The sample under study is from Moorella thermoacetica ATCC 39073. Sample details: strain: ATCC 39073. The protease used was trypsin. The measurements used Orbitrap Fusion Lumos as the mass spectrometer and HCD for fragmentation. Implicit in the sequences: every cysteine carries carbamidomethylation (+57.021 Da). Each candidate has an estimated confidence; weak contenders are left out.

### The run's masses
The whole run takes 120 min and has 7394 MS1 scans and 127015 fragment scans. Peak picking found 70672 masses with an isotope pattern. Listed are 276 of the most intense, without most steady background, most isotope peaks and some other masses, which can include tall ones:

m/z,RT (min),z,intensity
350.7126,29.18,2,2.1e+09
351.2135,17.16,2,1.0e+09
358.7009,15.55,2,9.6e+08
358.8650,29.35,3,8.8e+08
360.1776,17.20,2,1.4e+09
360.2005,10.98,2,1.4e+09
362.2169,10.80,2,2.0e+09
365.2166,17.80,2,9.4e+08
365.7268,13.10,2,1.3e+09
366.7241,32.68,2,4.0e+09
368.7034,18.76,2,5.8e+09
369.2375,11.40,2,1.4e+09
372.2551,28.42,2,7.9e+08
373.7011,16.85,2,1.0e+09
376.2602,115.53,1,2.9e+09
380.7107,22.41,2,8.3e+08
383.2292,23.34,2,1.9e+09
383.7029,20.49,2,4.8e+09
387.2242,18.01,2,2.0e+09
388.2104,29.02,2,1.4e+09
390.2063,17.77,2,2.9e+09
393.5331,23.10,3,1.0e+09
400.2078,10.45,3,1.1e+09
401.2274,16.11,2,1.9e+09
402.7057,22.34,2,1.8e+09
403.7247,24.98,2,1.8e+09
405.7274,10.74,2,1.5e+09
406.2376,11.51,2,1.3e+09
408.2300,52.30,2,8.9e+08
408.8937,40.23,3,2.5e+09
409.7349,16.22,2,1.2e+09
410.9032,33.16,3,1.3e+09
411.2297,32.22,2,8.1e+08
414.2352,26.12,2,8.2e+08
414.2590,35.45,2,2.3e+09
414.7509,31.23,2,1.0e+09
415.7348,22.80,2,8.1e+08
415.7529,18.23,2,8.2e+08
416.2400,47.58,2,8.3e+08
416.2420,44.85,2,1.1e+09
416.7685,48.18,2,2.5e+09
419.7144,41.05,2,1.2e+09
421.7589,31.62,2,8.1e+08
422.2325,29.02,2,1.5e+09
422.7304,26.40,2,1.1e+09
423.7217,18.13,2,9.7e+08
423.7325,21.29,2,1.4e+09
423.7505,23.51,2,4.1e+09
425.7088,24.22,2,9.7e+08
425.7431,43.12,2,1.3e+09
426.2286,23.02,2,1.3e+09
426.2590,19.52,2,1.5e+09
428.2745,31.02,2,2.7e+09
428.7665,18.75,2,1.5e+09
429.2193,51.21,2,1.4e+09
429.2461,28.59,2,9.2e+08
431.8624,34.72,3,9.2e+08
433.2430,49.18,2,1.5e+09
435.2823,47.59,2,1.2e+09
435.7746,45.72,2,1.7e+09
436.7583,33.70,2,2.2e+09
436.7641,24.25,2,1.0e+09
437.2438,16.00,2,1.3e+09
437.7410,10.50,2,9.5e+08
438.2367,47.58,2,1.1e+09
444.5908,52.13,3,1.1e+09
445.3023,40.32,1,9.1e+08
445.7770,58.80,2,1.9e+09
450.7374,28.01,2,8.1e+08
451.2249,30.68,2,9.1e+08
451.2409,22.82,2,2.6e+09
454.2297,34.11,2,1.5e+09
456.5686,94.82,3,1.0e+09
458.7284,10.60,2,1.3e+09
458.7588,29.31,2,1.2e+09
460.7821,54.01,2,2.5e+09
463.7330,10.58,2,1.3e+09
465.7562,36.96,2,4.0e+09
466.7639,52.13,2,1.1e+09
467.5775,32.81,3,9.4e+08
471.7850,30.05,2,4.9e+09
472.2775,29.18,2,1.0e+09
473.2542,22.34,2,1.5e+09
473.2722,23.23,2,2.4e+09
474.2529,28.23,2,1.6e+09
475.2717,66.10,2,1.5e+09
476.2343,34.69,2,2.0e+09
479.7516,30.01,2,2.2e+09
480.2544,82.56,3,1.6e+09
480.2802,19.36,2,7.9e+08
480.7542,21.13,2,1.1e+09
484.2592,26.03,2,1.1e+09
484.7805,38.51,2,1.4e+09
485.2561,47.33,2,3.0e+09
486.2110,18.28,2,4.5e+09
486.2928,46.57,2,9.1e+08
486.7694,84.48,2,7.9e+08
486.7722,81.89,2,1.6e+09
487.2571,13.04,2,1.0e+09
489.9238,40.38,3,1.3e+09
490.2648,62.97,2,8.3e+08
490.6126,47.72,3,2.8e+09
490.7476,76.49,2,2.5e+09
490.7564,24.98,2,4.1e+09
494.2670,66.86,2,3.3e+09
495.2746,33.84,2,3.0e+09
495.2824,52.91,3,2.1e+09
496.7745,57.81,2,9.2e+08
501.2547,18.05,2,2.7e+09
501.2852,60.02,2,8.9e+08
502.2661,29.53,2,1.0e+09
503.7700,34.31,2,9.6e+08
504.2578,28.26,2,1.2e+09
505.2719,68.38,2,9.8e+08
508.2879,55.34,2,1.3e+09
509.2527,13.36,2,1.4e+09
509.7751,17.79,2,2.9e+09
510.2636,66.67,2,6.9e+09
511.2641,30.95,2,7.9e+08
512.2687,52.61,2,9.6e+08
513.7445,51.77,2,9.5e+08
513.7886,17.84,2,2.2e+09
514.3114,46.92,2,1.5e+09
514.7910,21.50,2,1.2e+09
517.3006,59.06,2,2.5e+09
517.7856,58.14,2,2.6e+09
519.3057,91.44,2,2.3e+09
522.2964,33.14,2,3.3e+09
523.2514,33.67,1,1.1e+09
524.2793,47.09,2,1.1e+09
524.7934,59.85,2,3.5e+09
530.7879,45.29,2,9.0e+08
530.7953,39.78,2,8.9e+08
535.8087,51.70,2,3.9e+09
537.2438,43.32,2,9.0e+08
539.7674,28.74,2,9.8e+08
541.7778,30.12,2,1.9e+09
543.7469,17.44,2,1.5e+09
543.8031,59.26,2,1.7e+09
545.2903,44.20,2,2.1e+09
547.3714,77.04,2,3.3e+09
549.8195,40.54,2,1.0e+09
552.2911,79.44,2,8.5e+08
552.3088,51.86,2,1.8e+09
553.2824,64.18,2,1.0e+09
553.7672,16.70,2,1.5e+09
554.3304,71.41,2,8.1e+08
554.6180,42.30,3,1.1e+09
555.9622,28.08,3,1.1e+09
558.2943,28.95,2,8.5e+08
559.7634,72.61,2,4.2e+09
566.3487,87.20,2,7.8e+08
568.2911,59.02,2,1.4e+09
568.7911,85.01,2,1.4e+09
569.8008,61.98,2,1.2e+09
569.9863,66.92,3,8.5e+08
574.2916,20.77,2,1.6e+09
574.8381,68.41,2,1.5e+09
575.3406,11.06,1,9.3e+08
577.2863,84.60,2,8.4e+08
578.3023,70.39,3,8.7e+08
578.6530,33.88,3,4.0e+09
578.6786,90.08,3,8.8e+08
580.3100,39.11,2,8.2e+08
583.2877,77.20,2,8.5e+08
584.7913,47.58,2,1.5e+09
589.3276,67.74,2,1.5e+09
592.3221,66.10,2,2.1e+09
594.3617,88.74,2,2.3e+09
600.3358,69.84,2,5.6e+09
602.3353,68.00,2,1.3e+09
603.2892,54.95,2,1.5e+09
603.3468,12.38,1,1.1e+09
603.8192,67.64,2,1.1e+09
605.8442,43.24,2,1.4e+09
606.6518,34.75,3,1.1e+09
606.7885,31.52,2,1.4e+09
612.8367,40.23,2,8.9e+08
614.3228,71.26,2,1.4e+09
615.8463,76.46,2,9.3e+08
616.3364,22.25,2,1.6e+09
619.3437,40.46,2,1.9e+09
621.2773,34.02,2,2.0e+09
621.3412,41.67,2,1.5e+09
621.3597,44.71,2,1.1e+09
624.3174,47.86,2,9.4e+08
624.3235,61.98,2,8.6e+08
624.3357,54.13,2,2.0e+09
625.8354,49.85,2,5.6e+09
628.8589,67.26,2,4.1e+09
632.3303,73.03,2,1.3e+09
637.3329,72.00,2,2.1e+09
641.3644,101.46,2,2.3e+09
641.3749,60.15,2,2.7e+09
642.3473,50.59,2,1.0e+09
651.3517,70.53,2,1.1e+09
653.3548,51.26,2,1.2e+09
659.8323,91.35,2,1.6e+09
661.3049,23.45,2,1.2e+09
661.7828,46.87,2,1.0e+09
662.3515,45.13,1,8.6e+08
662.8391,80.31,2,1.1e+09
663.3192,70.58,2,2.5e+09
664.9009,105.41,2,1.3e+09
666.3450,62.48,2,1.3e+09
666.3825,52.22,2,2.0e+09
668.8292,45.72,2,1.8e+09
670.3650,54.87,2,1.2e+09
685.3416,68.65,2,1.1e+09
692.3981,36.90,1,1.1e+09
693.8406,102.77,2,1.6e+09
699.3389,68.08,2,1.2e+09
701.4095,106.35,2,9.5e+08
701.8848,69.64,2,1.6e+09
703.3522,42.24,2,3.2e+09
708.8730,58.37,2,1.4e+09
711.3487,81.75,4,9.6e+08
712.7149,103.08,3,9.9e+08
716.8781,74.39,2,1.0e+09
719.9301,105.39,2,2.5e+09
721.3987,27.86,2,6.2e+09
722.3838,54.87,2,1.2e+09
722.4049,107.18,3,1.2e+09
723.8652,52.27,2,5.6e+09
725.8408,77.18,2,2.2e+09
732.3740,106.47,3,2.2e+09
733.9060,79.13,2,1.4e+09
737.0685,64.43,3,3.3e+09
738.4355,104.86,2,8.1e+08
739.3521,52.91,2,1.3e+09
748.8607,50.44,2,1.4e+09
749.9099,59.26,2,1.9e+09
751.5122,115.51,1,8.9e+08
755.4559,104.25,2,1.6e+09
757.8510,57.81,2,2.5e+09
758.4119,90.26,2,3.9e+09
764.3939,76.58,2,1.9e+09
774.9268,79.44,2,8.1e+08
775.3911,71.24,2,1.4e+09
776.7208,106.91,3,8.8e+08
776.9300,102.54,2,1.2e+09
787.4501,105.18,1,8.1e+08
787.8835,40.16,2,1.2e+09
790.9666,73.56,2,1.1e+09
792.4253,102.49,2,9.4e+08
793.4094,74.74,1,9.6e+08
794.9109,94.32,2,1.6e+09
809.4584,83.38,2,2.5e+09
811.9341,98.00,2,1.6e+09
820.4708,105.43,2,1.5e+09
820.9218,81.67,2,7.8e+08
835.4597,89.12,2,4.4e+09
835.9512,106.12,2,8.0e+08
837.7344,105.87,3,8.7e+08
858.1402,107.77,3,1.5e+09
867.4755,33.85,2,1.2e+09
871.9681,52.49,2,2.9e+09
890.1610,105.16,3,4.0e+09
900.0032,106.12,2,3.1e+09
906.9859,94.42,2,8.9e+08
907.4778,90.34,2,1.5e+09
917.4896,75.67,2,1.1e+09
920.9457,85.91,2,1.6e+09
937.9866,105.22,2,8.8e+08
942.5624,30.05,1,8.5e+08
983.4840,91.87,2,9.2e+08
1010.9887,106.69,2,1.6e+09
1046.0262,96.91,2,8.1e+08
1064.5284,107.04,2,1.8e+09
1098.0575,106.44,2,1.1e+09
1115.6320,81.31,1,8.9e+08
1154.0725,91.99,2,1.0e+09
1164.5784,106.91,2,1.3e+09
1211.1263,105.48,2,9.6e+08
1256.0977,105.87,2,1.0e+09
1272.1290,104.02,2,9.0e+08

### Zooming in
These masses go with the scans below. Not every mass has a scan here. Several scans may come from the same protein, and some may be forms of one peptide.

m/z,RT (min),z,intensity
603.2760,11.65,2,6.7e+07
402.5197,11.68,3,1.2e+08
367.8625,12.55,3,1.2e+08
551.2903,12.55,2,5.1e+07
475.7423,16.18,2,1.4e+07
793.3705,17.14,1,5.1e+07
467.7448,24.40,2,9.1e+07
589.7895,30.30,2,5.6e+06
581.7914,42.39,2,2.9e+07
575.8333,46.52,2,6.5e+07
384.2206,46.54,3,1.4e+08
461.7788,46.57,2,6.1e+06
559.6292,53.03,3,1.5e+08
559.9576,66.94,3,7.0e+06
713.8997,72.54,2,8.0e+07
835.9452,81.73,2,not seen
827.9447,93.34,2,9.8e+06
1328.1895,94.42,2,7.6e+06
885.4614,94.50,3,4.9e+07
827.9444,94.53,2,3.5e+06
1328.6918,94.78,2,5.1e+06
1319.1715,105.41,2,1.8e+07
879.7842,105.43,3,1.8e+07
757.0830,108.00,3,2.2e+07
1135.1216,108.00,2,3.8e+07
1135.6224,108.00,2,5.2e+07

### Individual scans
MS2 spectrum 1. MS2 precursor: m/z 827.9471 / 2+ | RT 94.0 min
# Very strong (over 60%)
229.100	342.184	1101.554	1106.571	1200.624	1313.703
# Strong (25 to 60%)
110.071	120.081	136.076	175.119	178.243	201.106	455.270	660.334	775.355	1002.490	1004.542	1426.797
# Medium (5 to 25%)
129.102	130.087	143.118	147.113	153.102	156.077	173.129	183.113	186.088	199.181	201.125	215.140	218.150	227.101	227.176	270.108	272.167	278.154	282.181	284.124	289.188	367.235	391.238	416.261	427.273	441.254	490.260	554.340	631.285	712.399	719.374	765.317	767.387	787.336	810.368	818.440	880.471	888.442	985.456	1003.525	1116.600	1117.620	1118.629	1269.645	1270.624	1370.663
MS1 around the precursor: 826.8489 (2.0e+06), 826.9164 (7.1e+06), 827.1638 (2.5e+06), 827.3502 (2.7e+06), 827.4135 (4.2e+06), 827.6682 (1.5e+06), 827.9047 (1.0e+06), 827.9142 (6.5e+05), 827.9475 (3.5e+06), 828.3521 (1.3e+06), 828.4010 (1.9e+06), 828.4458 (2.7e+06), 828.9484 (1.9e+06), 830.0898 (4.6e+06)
Possible sequences:
1. PMIIVVNIDEDQLR	high
From: Ribosome-binding ATPase YchF (ychF, Q2RFN0)
Annotated peaks: [(175.119, "y1"), (199.181, "int(II-CO)"), (201.106, "a2"), (227.176, "int(II)"), (229.100, "b2"), (342.184, "b3"), (416.261, "y3"), (427.273, "a4"), (455.270, "b4"), (554.340, "b5"), (660.334, "y5"), (775.355, "y6"), (888.442, "y7"), (985.456, "y8-NH3"), (1002.490, "y8"), (1101.554, "y9"), (1200.624, "y10"), (1313.703, "y11"), (1426.797, "y12")]

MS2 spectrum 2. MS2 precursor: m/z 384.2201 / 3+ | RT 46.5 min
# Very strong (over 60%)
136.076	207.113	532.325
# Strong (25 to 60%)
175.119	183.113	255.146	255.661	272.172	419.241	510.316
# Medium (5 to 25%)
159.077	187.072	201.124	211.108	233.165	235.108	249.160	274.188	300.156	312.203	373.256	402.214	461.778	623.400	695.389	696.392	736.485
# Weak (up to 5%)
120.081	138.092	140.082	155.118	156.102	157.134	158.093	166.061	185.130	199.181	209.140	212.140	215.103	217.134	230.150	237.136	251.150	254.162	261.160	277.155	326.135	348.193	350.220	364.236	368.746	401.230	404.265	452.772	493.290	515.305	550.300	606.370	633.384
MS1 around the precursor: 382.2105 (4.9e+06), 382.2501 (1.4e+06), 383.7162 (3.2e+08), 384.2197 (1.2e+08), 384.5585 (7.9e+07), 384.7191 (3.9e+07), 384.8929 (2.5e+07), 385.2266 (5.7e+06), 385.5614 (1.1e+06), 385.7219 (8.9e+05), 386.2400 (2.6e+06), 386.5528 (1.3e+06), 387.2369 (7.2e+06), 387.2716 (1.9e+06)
Possible sequences:
1. EVDALIHVVR	fairly high
From: Ribosome-binding ATPase YchF (ychF, Q2RFN0)
Annotated peaks: [(158.093, "y1-NH3"), (175.119, "y1"), (201.124, "a2"), (211.108, "b2-H2O"), (255.661, "y4++"), (274.188, "y2"), (300.156, "int(DAL)"), (312.203, "y5++"), (326.135, "b3-H2O"), (350.220, "int(IHV)"), (364.236, "int(LIH)"), (368.746, "y6++"), (373.256, "y3"), (404.265, "y7++"), (452.772, "y8-H2O++"), (461.778, "y8++"), (493.290, "y4-NH3"), (510.316, "y4"), (606.370, "y5-NH3"), (623.400, "y5"), (736.485, "y6")]

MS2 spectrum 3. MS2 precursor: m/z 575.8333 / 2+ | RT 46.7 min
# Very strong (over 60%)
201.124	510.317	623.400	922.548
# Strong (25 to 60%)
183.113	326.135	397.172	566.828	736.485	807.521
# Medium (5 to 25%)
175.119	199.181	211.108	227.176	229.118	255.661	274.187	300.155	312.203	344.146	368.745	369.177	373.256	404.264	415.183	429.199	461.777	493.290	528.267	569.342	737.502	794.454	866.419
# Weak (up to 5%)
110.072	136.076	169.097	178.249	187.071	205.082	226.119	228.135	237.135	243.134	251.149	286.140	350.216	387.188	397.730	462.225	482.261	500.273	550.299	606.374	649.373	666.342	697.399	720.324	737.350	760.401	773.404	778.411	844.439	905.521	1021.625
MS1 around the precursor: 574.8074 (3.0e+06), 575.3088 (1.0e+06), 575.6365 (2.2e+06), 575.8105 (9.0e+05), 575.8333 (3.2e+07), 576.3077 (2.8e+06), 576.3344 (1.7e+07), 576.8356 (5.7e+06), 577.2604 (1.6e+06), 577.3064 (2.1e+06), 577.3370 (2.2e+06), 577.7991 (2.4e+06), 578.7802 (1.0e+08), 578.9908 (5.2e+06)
Same neutral mass as scan 2, at another charge and at about the same time. Shared peaks include scan 2's y3, y4, y5, y5++, y6, y6++, y7++ and y8++.
Possible sequences:
1. EVDALIHVVR	high
From: Ribosome-binding ATPase YchF (ychF, Q2RFN0)
Annotated peaks: [(110.072, "Imm-H"), (175.119, "y1"), (187.071, "int(DA)"), (199.181, "int(LI-CO)"), (201.124, "a2"), (211.108, "b2-H2O"), (227.176, "int(LI)"), (229.118, "b2"), (237.135, "int(HV)"), (251.149, "int(IH)"), (274.187, "y2"), (286.140, "int(VDA)"), (300.155, "int(DAL)"), (312.203, "y5++"), (326.135, "b3-H2O"), (344.146, "b3"), (350.216, "int(IHV)"), (368.745, "y6++"), (373.256, "y3"), (387.188, "a4"), (397.172, "b4-H2O"), (404.264, "y7++"), (415.183, "b4"), (461.777, "y8++"), (493.290, "y4-NH3"), (500.273, "a5"), (510.317, "y4"), (528.267, "b5"), (566.828, "precursor-H2O++"), (606.374, "y5-NH3"), (623.400, "y5"), (736.485, "y6"), (760.401, "b7-H2O"), (778.411, "b7"), (807.521, "y7"), (905.521, "y8-NH3"), (922.548, "y8"), (1021.625, "y9")]

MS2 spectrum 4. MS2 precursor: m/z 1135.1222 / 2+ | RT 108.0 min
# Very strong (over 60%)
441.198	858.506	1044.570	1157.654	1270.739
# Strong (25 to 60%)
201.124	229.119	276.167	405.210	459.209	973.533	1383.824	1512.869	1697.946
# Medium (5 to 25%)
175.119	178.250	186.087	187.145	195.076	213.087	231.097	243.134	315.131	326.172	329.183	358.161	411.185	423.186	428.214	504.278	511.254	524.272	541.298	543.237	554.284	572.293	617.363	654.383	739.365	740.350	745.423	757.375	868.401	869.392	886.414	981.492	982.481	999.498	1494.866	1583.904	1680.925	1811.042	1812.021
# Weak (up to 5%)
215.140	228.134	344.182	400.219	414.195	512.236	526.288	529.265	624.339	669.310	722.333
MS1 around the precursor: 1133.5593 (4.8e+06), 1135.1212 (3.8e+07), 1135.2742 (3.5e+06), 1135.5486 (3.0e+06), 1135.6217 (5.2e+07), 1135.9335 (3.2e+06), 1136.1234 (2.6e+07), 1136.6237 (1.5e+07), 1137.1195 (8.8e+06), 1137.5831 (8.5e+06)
Possible sequences:
1. DLETINAELLLADLQLVETR	high
From: Ribosome-binding ATPase YchF (ychF, Q2RFN0)
Annotated peaks: [(175.119, "y1"), (186.087, "int(NA)"), (187.145, "int(TI-CO)"), (201.124, "a2"), (213.087, "int(ET-H2O)"), (215.140, "int(TI)"), (228.134, "int(IN)"), (229.119, "b2"), (231.097, "int(ET)"), (243.134, "int(LE)"), (276.167, "y2"), (315.131, "int(NAE)"), (326.172, "int(LET-H2O)"), (329.183, "int(TIN)"), (344.182, "int(LET)"), (358.161, "b3"), (400.219, "int(TINA)"), (405.210, "y3"), (428.214, "int(INAE)"), (441.198, "b4-H2O"), (459.209, "b4"), (504.278, "y4"), (554.284, "b5-H2O"), (572.293, "b5"), (617.363, "y5"), (669.310, "b6-NH3"), (739.365, "b7-H2O"), (740.350, "b7-NH3"), (745.423, "y6"), (757.375, "b7"), (858.506, "y7"), (868.401, "b8-H2O"), (869.392, "b8-NH3"), (886.414, "b8"), (973.533, "y8"), (981.492, "b9-H2O"), (982.481, "b9-NH3"), (999.498, "b9"), (1044.570, "y9"), (1157.654, "y10"), (1270.739, "y11"), (1383.824, "y12"), (1494.866, "y13-H2O"), (1512.869, "y13"), (1583.904, "y14"), (1680.925, "y15-NH3"), (1697.946, "y15"), (1811.042, "y16")]

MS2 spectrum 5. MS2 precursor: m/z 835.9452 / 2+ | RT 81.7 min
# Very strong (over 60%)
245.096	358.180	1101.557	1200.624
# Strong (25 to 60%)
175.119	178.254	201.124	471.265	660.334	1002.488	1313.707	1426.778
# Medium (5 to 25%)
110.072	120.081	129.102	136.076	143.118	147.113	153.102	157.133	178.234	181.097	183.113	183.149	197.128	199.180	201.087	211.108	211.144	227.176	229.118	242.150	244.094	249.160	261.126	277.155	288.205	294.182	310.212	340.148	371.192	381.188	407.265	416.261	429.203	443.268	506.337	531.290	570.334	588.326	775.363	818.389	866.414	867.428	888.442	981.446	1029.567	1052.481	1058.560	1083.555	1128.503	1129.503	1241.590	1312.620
Compared with scan 1, this peptide measures about 16.00 Da heavier. Shared peaks include scan 1's y3, y5, y6, y7, y8, y9, y10 and y11. Moved by the same mass: that scan's b2 to 245.096, b3 to 358.180, b4 to 471.265, b5 to 570.334.
Possible sequences:
1. PM[+15.9949]IIVVNIDEDQLR	high
From: Ribosome-binding ATPase YchF (ychF, Q2RFN0)
Annotated peaks: [(175.119, "y1"), (181.097, "b2-CH4SO"), (199.180, "int(II-CO)"), (201.124, "int(ID-CO)"), (227.176, "int(II)"), (229.118, "int(ID)"), (242.150, "int(QL)"), (244.094, "int(DQ)"), (245.096, "b2"), (261.126, "int(M[+15.9949]I)"), (288.205, "y2"), (294.182, "b3-CH4SO"), (358.180, "b3"), (407.265, "b4-CH4SO"), (416.261, "y3"), (443.268, "a4"), (471.265, "b4"), (506.337, "b5-CH4SO"), (531.290, "y4"), (570.334, "b5"), (660.334, "y5"), (775.363, "y6"), (888.442, "y7"), (1002.488, "y8"), (1083.555, "y9-H2O"), (1101.557, "y9"), (1200.624, "y10"), (1313.707, "y11")]

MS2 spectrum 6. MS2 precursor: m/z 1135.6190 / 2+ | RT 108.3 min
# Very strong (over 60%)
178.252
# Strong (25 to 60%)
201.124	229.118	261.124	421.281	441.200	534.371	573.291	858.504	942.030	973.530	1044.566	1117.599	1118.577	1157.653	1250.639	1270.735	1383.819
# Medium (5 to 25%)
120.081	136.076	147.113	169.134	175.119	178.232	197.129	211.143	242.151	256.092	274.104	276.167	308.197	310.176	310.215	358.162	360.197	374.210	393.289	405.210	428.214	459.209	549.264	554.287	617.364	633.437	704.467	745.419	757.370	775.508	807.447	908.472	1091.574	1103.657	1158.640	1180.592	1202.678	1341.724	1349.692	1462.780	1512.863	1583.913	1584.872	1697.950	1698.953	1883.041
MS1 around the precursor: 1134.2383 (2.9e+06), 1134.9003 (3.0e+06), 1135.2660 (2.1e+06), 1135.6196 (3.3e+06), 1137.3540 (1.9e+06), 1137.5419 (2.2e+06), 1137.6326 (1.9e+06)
Possible sequences:
1. DLETINAELLLADLQLVETR with an M+1 precursor	high
From: Ribosome-binding ATPase YchF (ychF, Q2RFN0)
Annotated peaks: [(175.119, "y1"), (201.124, "a2"), (229.118, "b2"), (276.167, "y2"), (358.162, "b3"), (405.210, "y3"), (428.214, "int(INAE)"), (441.200, "b4-H2O"), (459.209, "b4"), (554.287, "b5-H2O"), (617.364, "y5"), (745.419, "y6"), (757.370, "b7"), (858.504, "y7"), (973.530, "y8"), (1044.566, "y9"), (1157.653, "y10"), (1270.735, "y11"), (1383.819, "y12"), (1512.863, "y13"), (1583.913, "y14"), (1697.950, "y15"), (1698.953, "y15 isotope")]

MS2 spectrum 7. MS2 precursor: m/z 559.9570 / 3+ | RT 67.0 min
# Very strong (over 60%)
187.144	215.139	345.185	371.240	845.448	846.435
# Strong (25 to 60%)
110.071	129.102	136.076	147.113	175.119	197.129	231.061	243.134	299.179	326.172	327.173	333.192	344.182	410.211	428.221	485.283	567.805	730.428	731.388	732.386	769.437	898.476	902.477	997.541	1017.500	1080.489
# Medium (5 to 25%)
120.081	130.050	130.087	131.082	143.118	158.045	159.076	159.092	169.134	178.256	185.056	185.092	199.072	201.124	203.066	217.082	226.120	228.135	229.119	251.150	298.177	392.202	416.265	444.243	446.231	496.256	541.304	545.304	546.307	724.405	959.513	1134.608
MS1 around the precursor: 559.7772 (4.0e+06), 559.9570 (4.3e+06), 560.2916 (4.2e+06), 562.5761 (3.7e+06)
Possible sequences:
1. N[+0.9840]DSIIHVEGNLNPVR	fairly high
From: Ribosome-binding ATPase YchF (ychF, Q2RFN0)
Annotated peaks: [(110.071, "Imm-H"), (175.119, "y1"), (203.066, "a2"), (231.061, "b2"), (371.240, "y3"), (485.283, "y4"), (567.805, "y10++"), (724.405, "y13++"), (769.437, "y7"), (898.476, "y8"), (997.541, "y9"), (1080.489, "b10"), (1134.608, "y10")]

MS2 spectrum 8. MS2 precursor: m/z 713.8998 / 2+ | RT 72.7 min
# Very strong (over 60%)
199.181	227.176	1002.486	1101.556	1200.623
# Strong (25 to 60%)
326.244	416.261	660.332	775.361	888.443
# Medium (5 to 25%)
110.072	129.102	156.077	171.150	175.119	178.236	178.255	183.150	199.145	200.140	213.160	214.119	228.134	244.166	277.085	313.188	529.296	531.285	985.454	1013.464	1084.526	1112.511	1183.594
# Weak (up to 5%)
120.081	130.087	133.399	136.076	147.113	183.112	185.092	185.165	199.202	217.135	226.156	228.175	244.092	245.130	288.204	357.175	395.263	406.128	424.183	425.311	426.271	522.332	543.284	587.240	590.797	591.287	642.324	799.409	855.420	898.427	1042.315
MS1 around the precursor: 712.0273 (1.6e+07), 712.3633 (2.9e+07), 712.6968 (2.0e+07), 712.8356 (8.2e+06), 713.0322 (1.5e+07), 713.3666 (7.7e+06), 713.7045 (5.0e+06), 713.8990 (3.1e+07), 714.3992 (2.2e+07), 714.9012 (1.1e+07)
Against scan 1, this peptide measures about 228.09 Da lighter. Recurring here: that scan's y1, y3, y5, y6, y7, y8, y9 and y10. Shifted by that mass: that scan's b4 to 227.176 (b2 here), b5 to 326.244 (b3 here).
Possible sequences:
1. IIVVNIDEDQLR	high
From: Ribosome-binding ATPase YchF (ychF, Q2RFN0)
Annotated peaks: [(171.150, "int(VV-CO)"), (175.119, "y1"), (185.165, "int(IV-CO)"), (199.145, "int(VV)"), (199.181, "a2"), (200.140, "int(NI-CO)"), (213.160, "int(IV)"), (214.119, "int(VN)"), (227.176, "b2"), (228.134, "int(NI)"), (244.092, "int(DQ)"), (288.204, "y2"), (313.188, "int(VVN)"), (326.244, "b3"), (357.175, "int(DQL)"), (416.261, "y3"), (425.311, "b4"), (426.271, "int(IVVN)"), (522.332, "b5-NH3"), (531.285, "y4"), (642.324, "y5-H2O"), (660.332, "y5"), (775.361, "y6"), (888.443, "y7"), (985.454, "y8-NH3"), (1002.486, "y8"), (1084.526, "y9-NH3"), (1101.556, "y9"), (1183.594, "y10-NH3"), (1200.623, "y10")]

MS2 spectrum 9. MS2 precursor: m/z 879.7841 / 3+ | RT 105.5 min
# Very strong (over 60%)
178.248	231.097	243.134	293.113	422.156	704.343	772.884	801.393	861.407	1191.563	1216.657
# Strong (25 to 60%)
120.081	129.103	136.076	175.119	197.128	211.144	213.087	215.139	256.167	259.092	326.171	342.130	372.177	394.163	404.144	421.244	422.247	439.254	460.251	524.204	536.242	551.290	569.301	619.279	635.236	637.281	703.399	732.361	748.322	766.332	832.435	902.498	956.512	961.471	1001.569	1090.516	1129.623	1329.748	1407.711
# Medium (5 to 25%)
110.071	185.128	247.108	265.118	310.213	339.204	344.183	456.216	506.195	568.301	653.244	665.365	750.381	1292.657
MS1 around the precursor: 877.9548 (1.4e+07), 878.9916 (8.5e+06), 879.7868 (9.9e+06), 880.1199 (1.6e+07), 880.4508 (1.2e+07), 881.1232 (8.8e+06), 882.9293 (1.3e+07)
Possible sequences:
1. [-17.0265]-QALEAEKPLLEAGLTEEEWQTLR	fairly high
From: Ribosome-binding ATPase YchF (ychF, Q2RFN0)
Annotated peaks: [(175.119, "y1"), (703.399, "y5"), (832.435, "y6"), (961.471, "y7"), (1090.516, "y8"), (1191.563, "y9")]

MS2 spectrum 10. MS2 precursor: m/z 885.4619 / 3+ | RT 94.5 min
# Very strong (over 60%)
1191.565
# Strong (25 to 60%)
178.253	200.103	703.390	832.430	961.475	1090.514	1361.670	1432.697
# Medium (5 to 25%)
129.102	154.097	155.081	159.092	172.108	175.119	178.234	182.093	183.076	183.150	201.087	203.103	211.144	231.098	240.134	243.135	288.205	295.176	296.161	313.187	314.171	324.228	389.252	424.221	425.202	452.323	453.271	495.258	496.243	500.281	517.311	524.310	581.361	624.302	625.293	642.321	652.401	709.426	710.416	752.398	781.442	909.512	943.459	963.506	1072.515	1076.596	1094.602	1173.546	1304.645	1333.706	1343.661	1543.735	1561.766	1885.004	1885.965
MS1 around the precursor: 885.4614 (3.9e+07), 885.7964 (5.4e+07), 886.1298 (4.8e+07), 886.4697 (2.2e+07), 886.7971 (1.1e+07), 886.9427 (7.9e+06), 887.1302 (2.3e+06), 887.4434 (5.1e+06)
Against scan 9, this peptide measures about 17.03 Da heavier. Recurring here: scan 9's y1, y5, y6, y7, y8 and y9.
Possible sequences:
1. QALEAEKPLLEAGLTEEEWQTLR	high
From: Ribosome-binding ATPase YchF (ychF, Q2RFN0)
Annotated peaks: [(159.092, "Imm-W"), (172.108, "a2"), (175.119, "y1"), (182.093, "b2-H2O"), (183.076, "b2-NH3"), (183.150, "int(PL-CO)"), (200.103, "b2"), (201.087, "int(EA)"), (203.103, "int(TE-CO)"), (211.144, "int(PL)"), (231.098, "int(TE)"), (243.135, "int(LE)"), (288.205, "y2"), (295.176, "b3-H2O"), (296.161, "b3-NH3"), (313.187, "b3"), (314.171, "int(ALE)"), (324.228, "int(PLL)"), (389.252, "y3"), (424.221, "b4-H2O"), (425.202, "b4-NH3"), (452.323, "int(KPLL)"), (453.271, "int(PLLE)"), (495.258, "b5-H2O"), (496.243, "b5-NH3"), (500.281, "y4-NH3"), (517.311, "y4"), (524.310, "int(PLLEA)"), (624.302, "b6-H2O"), (703.390, "y5"), (752.398, "b7-H2O"), (832.430, "y6"), (943.459, "y7-H2O"), (961.475, "y7"), (1072.515, "y8-H2O"), (1076.596, "b10-NH3"), (1090.514, "y8"), (1173.546, "y9-H2O"), (1191.565, "y9"), (1304.645, "y10"), (1333.706, "b13-NH3"), (1343.661, "y11-H2O"), (1361.670, "y11"), (1432.697, "y12"), (1543.735, "y13-H2O")]

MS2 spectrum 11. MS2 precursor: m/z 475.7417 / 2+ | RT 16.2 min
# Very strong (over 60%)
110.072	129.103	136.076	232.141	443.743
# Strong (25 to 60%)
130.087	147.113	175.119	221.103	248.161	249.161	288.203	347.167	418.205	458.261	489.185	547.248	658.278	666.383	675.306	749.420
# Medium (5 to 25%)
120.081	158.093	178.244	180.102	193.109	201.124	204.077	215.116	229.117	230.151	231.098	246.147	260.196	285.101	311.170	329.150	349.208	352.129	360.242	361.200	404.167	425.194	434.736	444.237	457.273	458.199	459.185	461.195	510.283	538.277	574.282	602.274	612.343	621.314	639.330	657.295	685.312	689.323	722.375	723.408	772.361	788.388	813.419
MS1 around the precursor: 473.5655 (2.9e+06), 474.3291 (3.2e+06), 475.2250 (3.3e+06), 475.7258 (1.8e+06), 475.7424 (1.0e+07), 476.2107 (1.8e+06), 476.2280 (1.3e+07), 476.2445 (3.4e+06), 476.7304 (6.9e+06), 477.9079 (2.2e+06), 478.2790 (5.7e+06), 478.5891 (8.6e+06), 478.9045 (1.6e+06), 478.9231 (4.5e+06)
Possible sequences:
1. HM[+15.9949]GFLTTK	high
From: Ribosome-binding ATPase YchF (ychF, Q2RFN0)
Annotated peaks: [(110.072, "Imm-H"), (120.081, "Imm-F"), (129.103, "y1-H2O"), (130.087, "y1-NH3"), (147.113, "y1"), (221.103, "b2-CH4SO"), (230.151, "y2-H2O"), (248.161, "y2"), (285.101, "b2"), (349.208, "y3"), (425.194, "b4-CH4SO"), (443.743, "precursor-CH4SO++"), (538.277, "b5-CH4SO"), (574.282, "a5"), (602.274, "b5"), (639.330, "b6-CH4SO"), (666.383, "y6"), (685.312, "b6-H2O"), (749.420, "y7-CH4SO"), (813.419, "y7")]

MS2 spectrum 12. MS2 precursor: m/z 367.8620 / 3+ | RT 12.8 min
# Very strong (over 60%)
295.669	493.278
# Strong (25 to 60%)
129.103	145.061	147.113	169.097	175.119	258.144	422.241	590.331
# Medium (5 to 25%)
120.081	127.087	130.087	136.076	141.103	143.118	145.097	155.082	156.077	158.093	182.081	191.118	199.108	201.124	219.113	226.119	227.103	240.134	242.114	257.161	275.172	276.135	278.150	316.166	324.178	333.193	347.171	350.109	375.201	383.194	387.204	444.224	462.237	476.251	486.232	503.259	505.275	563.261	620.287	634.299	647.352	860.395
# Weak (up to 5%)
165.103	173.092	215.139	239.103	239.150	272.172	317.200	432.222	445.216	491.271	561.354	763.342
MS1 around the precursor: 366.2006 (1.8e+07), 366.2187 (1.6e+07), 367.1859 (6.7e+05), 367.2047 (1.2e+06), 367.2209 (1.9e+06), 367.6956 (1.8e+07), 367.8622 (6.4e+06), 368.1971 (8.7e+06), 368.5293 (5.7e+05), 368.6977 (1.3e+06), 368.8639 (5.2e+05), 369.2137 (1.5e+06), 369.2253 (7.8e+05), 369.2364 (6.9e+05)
Possible sequences:
1. IKPEMQAER	fairly high
From: Ribosome-binding ATPase YchF (ychF, Q2RFN0)
Annotated peaks: [(158.093, "y1-NH3"), (175.119, "y1"), (375.201, "y3"), (486.232, "y4-NH3"), (503.259, "y4"), (634.299, "y5"), (763.342, "y6"), (860.395, "y7")]
Likely also present: SGPAFQK [z=2] - b2 145.061, y1 147.113, b3 242.114, y2 275.172, y3 422.241, y4 493.278, y5 590.331, y6 647.352

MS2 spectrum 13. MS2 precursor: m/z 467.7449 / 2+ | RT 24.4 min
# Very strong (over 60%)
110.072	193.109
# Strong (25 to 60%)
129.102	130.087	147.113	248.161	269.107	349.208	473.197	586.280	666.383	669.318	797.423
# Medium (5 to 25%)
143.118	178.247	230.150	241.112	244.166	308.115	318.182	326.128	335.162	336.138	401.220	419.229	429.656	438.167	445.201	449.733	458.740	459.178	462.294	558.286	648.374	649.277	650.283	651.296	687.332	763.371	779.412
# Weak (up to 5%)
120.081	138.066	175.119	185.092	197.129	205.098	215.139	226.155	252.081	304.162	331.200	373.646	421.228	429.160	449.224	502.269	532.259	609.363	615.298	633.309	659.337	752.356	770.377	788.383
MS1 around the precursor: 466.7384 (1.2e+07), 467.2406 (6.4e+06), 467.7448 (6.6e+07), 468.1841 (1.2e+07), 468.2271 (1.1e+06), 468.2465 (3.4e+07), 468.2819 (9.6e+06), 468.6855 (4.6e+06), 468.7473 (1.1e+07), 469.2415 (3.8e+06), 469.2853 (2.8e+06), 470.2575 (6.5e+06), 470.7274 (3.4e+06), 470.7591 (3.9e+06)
Compared with scan 11, this peptide measures about 15.99 Da lighter. The peaks in common include scan 11's y1, y2, y3 and y6. Moved by the same mass: that scan's b2 to 269.107, b5 to 586.280, y7 to 797.423.
Possible sequences:
1. HMGFLTTK	high
From: Ribosome-binding ATPase YchF (ychF, Q2RFN0)
Annotated peaks: [(110.072, "Imm-H"), (120.081, "Imm-F"), (129.102, "y1-H2O"), (130.087, "y1-NH3"), (147.113, "y1"), (197.129, "int(LT-H2O)"), (205.098, "int(GF)"), (215.139, "int(LT)"), (230.150, "y2-H2O"), (241.112, "a2"), (248.161, "y2"), (269.107, "b2"), (308.115, "b3-H2O"), (318.182, "int(GFL)"), (326.128, "b3"), (331.200, "y3-H2O"), (335.162, "b6-H2O++"), (336.138, "int(MGF)"), (349.208, "y3"), (419.229, "int(GFLT)"), (445.201, "a4"), (449.224, "int(MGFL)"), (458.740, "precursor-H2O++"), (462.294, "y4"), (473.197, "b4"), (558.286, "a5"), (586.280, "b5"), (609.363, "y5"), (648.374, "y6-H2O"), (659.337, "a6"), (666.383, "y6"), (669.318, "b6-H2O"), (687.332, "b6"), (779.412, "y7-H2O"), (788.383, "b7"), (797.423, "y7")]

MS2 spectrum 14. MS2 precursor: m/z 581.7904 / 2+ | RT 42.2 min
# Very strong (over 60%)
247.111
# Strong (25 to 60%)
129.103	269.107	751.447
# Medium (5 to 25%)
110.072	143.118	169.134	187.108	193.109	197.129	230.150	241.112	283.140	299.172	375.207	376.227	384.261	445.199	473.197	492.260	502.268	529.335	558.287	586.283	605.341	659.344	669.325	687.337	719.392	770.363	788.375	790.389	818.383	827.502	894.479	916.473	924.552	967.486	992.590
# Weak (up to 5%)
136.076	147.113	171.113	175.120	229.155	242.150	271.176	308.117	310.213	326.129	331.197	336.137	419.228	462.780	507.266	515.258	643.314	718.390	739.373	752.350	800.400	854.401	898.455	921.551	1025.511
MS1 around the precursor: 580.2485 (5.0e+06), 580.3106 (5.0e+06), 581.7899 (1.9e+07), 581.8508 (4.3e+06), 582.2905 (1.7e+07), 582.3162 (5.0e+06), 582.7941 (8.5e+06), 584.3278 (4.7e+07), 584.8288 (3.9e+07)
Compared with scan 13, this peptide measures about 228.09 Da heavier. The peaks in common include scan 13's b2, b3, b4, b5, b6 and b7. Moved by the same mass: scan 13's y1 to 375.207 (y3 here), y6 to 894.479 (y8 here), y7 to 1025.511 (y9 here).
Possible sequences:
1. HMGFLTTKPM	high
From: Ribosome-binding ATPase YchF (ychF, Q2RFN0)
Annotated peaks: [(110.072, "Imm-H"), (230.150, "int(TK)"), (241.112, "a2"), (247.111, "y2"), (269.107, "b2"), (308.117, "b3-H2O"), (326.129, "b3"), (331.197, "int(TTK)"), (336.137, "int(MGF)"), (375.207, "y3"), (419.228, "y7++"), (445.199, "a4"), (473.197, "b4"), (507.266, "b9++"), (558.287, "a5"), (586.283, "b5"), (669.325, "b6-H2O"), (687.337, "b6"), (770.363, "b7-H2O"), (788.375, "b7"), (894.479, "y8"), (898.455, "b8-H2O"), (916.473, "b8"), (1025.511, "y9")]

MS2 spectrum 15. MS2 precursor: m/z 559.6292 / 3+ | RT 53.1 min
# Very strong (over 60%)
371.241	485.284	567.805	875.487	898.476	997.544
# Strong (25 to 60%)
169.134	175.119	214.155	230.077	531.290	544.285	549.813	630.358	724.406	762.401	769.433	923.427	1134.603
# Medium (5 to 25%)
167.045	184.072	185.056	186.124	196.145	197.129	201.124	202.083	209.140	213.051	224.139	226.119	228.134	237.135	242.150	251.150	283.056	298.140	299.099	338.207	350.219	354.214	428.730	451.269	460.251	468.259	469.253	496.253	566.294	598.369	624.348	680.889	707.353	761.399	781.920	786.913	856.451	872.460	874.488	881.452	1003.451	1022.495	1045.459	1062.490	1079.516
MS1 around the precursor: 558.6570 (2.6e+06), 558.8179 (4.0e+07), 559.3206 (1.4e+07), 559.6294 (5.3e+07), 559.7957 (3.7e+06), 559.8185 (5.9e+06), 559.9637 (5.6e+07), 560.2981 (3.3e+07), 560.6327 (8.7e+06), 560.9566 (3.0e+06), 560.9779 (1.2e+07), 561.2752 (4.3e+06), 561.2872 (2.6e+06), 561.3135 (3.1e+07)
Against scan 7, this peptide measures about 0.98 Da lighter. Shared peaks include that scan's y3, y4, y7, y8, y9, y10, y10++ and y13++. Moved by the same mass: that scan's b2 to 230.077, b10 to 1079.516.
Possible sequences:
1. NDSIIHVEGNLNPVR	high
From: Ribosome-binding ATPase YchF (ychF, Q2RFN0)
Annotated peaks: [(169.134, "int(PV-CO)"), (175.119, "y1"), (186.124, "y3++"), (197.129, "int(PV)"), (201.124, "int(SI)"), (202.083, "a2"), (209.140, "int(HV-CO)"), (213.051, "b2-NH3"), (228.134, "int(NL)"), (230.077, "b2"), (237.135, "int(HV)"), (251.150, "int(IH)"), (299.099, "b3-H2O"), (350.219, "int(IHV)"), (354.214, "y3-NH3"), (371.241, "y3"), (451.269, "int(SIIH)"), (468.259, "y4-NH3"), (485.284, "y4"), (567.805, "y10++"), (598.369, "y5"), (624.348, "y11++"), (680.889, "y12++"), (724.406, "y13++"), (761.399, "b7-H2O"), (769.433, "y7"), (781.920, "y14++"), (881.452, "y8-NH3"), (898.476, "y8"), (997.544, "y9"), (1062.490, "b10-NH3"), (1079.516, "b10"), (1134.603, "y10")]
Likely also present: QILMVAGVER [z=2] - b2 242.150, y4 460.251, y5 531.290, y6 630.358, y8 874.488

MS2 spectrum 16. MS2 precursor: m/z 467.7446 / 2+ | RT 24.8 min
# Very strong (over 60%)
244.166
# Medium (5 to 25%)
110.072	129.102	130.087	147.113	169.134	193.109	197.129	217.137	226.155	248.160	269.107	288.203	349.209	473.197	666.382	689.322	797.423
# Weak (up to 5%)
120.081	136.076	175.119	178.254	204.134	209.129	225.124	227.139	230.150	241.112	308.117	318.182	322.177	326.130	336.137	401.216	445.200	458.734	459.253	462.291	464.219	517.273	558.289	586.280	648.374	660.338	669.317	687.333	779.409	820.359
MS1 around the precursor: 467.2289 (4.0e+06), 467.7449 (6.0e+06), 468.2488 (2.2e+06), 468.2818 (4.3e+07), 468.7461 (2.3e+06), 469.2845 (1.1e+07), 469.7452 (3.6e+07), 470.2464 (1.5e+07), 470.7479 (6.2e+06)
The same precursor as scan 13 and at about the same time. Recurring here: that scan's b5, b6, y1, y2, y3, y4, y6 and y7.
Possible sequences:
1. HMGFLTTK	high
From: Ribosome-binding ATPase YchF (ychF, Q2RFN0)
Annotated peaks: [(110.072, "Imm-H"), (120.081, "Imm-F"), (129.102, "y1-H2O"), (130.087, "y1-NH3"), (147.113, "y1"), (230.150, "y2-H2O"), (241.112, "a2"), (248.160, "y2"), (269.107, "b2"), (308.117, "b3-H2O"), (318.182, "int(GFL)"), (326.130, "b3"), (336.137, "int(MGF)"), (349.209, "y3"), (445.200, "a4"), (458.734, "precursor-H2O++"), (462.291, "y4"), (473.197, "b4"), (558.289, "a5"), (586.280, "b5"), (648.374, "y6-H2O"), (666.382, "y6"), (669.317, "b6-H2O"), (687.333, "b6"), (779.409, "y7-H2O"), (797.423, "y7")]

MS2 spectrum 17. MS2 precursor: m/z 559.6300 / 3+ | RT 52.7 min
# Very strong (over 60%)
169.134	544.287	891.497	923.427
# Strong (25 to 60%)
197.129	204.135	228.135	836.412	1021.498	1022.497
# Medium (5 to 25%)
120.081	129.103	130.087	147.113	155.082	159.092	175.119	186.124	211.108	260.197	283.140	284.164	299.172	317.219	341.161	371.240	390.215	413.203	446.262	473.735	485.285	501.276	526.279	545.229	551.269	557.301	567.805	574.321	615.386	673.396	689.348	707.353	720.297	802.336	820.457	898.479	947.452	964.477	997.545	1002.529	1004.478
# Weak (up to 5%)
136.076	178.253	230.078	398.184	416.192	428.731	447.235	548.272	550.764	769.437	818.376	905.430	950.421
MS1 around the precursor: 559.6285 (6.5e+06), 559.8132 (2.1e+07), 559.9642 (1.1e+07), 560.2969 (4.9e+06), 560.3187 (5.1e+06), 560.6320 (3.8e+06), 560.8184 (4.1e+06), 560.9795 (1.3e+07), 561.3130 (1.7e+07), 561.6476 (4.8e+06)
The same precursor as scan 15 and at about the same time. The peaks in common include scan 15's y1, y3, y3++, y4, y7, y8, y9 and y10++.
Possible sequences:
1. NDSIIHVEGNLNPVR	fairly high
From: Ribosome-binding ATPase YchF (ychF, Q2RFN0)
Annotated peaks: [(175.119, "y1"), (186.124, "y3++"), (230.078, "b2"), (371.240, "y3"), (485.285, "y4"), (567.805, "y10++"), (769.437, "y7"), (898.479, "y8"), (947.452, "b9-H2O"), (997.545, "y9")]

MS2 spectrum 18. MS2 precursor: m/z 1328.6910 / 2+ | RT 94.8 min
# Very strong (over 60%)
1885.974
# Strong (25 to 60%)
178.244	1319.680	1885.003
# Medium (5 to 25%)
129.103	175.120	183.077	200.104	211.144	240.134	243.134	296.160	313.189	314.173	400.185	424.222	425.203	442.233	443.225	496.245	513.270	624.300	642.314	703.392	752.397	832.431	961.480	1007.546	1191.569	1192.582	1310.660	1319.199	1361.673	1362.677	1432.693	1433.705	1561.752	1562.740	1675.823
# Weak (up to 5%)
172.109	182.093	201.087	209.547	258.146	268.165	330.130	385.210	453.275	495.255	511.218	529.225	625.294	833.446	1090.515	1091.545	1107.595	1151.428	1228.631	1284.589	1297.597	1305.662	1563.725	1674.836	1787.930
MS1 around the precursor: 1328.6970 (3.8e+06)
Possible sequences:
1. QALEAEKPLLEAGLTEEEWQTLR with an M+2 precursor	high
From: Ribosome-binding ATPase YchF (ychF, Q2RFN0)
Annotated peaks: [(172.109, "a2"), (175.120, "y1"), (182.093, "b2-H2O"), (183.077, "b2-NH3"), (200.104, "b2"), (201.087, "int(EA)"), (211.144, "int(PL)"), (240.134, "int(EK-H2O)"), (243.134, "int(LE)"), (258.146, "int(EK)"), (296.160, "b3-NH3"), (313.189, "b3"), (314.173, "int(ALE)"), (330.130, "int(EAE)"), (385.210, "int(ALEA)"), (424.222, "b4-H2O"), (425.203, "b4-NH3"), (442.233, "b4"), (453.275, "int(PLLE)"), (495.255, "b5-H2O"), (496.245, "b5-NH3"), (513.270, "b5"), (624.300, "b6-H2O"), (642.314, "b6"), (703.392, "y5"), (752.397, "b7-H2O"), (832.431, "y6"), (961.480, "y7"), (1090.515, "y8"), (1191.569, "y9"), (1192.582, "y9 isotope"), (1361.673, "y11"), (1362.677, "y11 isotope"), (1561.752, "y13"), (1674.836, "y14"), (1787.930, "y15")]

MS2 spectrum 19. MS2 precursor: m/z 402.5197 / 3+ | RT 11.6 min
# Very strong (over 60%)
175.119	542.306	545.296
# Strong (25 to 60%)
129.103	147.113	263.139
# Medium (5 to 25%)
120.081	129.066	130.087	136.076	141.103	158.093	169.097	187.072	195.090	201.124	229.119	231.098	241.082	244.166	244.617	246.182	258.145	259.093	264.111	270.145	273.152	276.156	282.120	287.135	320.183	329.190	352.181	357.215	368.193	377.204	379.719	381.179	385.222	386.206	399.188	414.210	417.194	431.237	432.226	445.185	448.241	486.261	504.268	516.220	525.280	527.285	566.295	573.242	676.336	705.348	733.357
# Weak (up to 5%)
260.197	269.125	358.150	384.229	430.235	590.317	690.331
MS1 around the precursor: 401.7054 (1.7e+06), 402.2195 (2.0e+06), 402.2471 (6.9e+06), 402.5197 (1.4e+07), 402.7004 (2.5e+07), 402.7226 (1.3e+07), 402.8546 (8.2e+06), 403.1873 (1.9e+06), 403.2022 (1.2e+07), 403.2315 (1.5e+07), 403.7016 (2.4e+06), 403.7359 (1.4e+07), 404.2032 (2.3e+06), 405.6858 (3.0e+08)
Possible sequences:
1. SGHYAGEEEVK	high
From: Ribosome-binding ATPase YchF (ychF, Q2RFN0)
Annotated peaks: [(129.103, "y1-H2O"), (130.087, "y1-NH3"), (136.076, "Imm-Y"), (147.113, "y1"), (246.182, "y2"), (264.111, "b3-H2O"), (282.120, "b3"), (357.215, "y3-H2O"), (445.185, "b4"), (486.261, "y4-H2O"), (504.268, "y4"), (516.220, "b5"), (573.242, "b6"), (690.331, "y6")]
Likely also present: AGMPATEK [z=2] - b2 129.066, y2 276.156, y3 377.204, y4 448.241, y5 545.296, y6 676.336, y7 733.357

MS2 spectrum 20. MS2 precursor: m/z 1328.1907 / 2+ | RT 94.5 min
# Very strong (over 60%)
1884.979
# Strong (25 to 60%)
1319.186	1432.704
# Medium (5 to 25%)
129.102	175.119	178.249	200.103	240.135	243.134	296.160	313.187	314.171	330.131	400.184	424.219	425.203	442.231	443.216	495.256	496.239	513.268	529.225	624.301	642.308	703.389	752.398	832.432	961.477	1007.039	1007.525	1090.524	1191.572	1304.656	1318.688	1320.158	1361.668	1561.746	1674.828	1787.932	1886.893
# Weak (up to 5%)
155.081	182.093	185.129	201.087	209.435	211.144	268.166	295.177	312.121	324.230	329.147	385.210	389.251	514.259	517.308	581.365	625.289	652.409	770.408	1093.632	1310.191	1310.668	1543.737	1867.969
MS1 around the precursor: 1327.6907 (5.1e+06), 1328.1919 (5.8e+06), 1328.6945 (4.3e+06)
Possible sequences:
1. QALEAEKPLLEAGLTEEEWQTLR with an M+1 precursor	high
From: Ribosome-binding ATPase YchF (ychF, Q2RFN0)
Annotated peaks: [(175.119, "y1"), (182.093, "b2-H2O"), (185.129, "int(AL)"), (200.103, "b2"), (201.087, "int(EA)"), (211.144, "int(PL)"), (243.134, "int(LE)"), (295.177, "b3-H2O"), (296.160, "b3-NH3"), (312.121, "int(EAE-H2O)"), (313.187, "b3"), (314.171, "int(ALE)"), (324.230, "int(PLL)"), (330.131, "int(EAE)"), (385.210, "int(ALEA)"), (389.251, "y3"), (424.219, "b4-H2O"), (425.203, "b4-NH3"), (442.231, "b4"), (443.216, "int(LEAE)"), (495.256, "b5-H2O"), (496.239, "b5-NH3"), (513.268, "b5"), (517.308, "y4"), (624.301, "b6-H2O"), (625.289, "b6-NH3"), (642.308, "b6"), (703.389, "y5"), (752.398, "b7-H2O"), (770.408, "b7"), (832.432, "y6"), (961.477, "y7"), (1007.039, "y17++"), (1090.524, "y8"), (1093.632, "b10"), (1191.572, "y9"), (1304.656, "y10"), (1318.688, "precursor-H2O++"), (1319.186, "precursor-NH3++"), (1361.668, "y11"), (1432.704, "y12"), (1543.737, "y13-H2O"), (1561.746, "y13"), (1674.828, "y14"), (1787.932, "y15"), (1867.969, "y16-NH3"), (1884.979, "y16")]

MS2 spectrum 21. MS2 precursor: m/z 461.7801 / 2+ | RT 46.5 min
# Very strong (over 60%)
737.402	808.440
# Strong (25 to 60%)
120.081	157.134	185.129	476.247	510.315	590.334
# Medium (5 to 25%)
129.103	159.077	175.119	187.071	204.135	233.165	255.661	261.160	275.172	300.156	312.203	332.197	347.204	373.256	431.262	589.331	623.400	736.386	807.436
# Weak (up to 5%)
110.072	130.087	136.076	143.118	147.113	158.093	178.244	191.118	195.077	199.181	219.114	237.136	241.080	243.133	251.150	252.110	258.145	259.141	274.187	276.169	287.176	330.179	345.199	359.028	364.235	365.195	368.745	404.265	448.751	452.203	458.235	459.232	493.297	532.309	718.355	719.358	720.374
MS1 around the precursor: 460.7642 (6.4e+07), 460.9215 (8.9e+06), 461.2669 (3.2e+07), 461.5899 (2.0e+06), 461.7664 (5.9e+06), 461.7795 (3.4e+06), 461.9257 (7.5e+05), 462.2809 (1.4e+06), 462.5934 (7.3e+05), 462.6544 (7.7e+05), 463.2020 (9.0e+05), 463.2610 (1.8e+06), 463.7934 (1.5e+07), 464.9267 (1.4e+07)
Against scan 2, the neutral mass is about 228.09 Da lighter. The two peak together, so the shorter may have broken off the longer in the ion source. The peaks in common include scan 2's y2, y3, y4, y4++, y5, y5++, y6++ and y7++.
Possible sequences:
1. DALIHVVR	high
From: Ribosome-binding ATPase YchF (ychF, Q2RFN0)
Annotated peaks: [(110.072, "Imm-H"), (158.093, "y1-NH3"), (159.077, "a2"), (175.119, "y1"), (187.071, "b2"), (255.661, "y4++"), (274.187, "y2"), (300.156, "b3"), (312.203, "y5++"), (364.235, "int(LIH)"), (368.745, "y6++"), (373.256, "y3"), (404.265, "y7++"), (510.315, "y4"), (623.400, "y5")]

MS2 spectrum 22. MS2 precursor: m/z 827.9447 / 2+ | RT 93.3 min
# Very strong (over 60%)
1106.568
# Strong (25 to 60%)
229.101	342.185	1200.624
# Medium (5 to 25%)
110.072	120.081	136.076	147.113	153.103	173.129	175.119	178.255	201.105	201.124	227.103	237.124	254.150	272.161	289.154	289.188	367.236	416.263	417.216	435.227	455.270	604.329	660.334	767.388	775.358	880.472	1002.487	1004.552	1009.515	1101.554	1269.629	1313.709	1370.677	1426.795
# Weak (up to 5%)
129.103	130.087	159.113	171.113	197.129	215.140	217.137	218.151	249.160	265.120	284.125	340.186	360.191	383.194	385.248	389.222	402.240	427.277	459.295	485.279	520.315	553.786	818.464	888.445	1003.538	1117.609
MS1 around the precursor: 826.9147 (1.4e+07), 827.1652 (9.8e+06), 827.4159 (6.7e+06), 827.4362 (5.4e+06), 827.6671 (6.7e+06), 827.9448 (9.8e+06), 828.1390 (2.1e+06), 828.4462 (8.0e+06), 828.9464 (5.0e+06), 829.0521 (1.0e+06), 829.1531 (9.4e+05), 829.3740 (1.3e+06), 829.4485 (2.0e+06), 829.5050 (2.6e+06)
Same precursor as scan 1. Shared peaks include scan 1's y5, y6, y7, y8, y9, y10, y11 and y12.
Possible sequences:
1. PMIIVVNIDEDQLR	high
From: Ribosome-binding ATPase YchF (ychF, Q2RFN0)
Annotated peaks: [(175.119, "y1"), (201.105, "a2"), (229.101, "b2"), (342.185, "b3"), (416.263, "y3"), (427.277, "a4"), (455.270, "b4"), (660.334, "y5"), (775.358, "y6"), (888.445, "y7"), (1002.487, "y8"), (1101.554, "y9"), (1200.624, "y10"), (1313.709, "y11"), (1426.795, "y12")]

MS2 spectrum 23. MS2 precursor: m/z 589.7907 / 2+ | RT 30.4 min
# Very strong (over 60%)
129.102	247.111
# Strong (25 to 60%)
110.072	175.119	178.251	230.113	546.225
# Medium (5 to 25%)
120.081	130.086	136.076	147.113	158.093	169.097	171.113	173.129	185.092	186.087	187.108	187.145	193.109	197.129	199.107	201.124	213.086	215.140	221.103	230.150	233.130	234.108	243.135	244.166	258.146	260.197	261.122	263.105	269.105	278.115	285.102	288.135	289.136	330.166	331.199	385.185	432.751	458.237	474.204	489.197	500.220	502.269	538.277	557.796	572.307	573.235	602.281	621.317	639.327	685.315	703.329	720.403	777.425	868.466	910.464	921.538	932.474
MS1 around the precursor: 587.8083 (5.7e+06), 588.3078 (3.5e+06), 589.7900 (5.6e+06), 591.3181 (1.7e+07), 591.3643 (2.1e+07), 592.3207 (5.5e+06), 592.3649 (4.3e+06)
Compared with scan 14, this peptide measures about 16.00 Da heavier. Recurring here: that scan's y2. Shifted by that mass: that scan's b2 to 285.102, b4 to 489.197, b5 to 602.281, b6 to 703.329, b8 to 932.474.
Possible sequences:
1. HM[+15.9949]GFLTTKPM	high
From: Ribosome-binding ATPase YchF (ychF, Q2RFN0)
Annotated peaks: [(110.072, "Imm-H"), (120.081, "Imm-F"), (221.103, "b2-CH4SO"), (247.111, "y2"), (285.102, "b2"), (331.199, "int(TTK)"), (489.197, "b4"), (557.796, "precursor-CH4SO++"), (602.281, "b5"), (639.327, "b6-CH4SO"), (685.315, "b6-H2O"), (703.329, "b6"), (932.474, "b8")]

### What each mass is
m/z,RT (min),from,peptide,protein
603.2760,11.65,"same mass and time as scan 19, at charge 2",SGHYAGEEEVK,ychF
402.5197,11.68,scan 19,SGHYAGEEEVK,ychF
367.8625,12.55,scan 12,IKPEMQAER,ychF
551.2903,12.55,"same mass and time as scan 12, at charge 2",IKPEMQAER,ychF
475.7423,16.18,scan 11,HM[+15.9949]GFLTTK,ychF
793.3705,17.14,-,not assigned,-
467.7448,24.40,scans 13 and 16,HMGFLTTK,ychF
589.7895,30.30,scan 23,HM[+15.9949]GFLTTKPM,ychF
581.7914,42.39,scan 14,HMGFLTTKPM,ychF
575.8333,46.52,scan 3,EVDALIHVVR,ychF
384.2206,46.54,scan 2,EVDALIHVVR,ychF
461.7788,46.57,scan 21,DALIHVVR,ychF
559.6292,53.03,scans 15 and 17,NDSIIHVEGNLNPVR,ychF
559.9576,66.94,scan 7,N[+0.9840]DSIIHVEGNLNPVR,ychF
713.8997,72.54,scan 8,IIVVNIDEDQLR,ychF
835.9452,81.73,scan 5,PM[+15.9949]IIVVNIDEDQLR,ychF
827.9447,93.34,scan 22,PMIIVVNIDEDQLR,ychF
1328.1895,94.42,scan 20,QALEAEKPLLEAGLTEEEWQTLR with an M+1 precursor,ychF
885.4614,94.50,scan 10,QALEAEKPLLEAGLTEEEWQTLR,ychF
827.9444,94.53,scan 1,PMIIVVNIDEDQLR,ychF
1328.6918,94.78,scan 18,QALEAEKPLLEAGLTEEEWQTLR with an M+2 precursor,ychF
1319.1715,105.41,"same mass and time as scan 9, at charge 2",[-17.0265]-QALEAEKPLLEAGLTEEEWQTLR,ychF
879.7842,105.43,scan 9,[-17.0265]-QALEAEKPLLEAGLTEEEWQTLR,ychF
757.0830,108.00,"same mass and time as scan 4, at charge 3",DLETINAELLLADLQLVETR,ychF
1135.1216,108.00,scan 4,DLETINAELLLADLQLVETR,ychF
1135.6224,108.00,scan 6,DLETINAELLLADLQLVETR with an M+1 precursor,ychF

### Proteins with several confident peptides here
- Scans 1, 2, 3, 4, 5, 6, 7, 8, 9, 10, 11, 12, 13, 14, 15, 16, 17, 18, 19, 20, 21, 22 and 23: 11 peptides of Ribosome-binding ATPase YchF (ychF, Q2RFN0). These scans cover residues 89-98, 102-136, 146-154 and 162-217 of its 357 residues.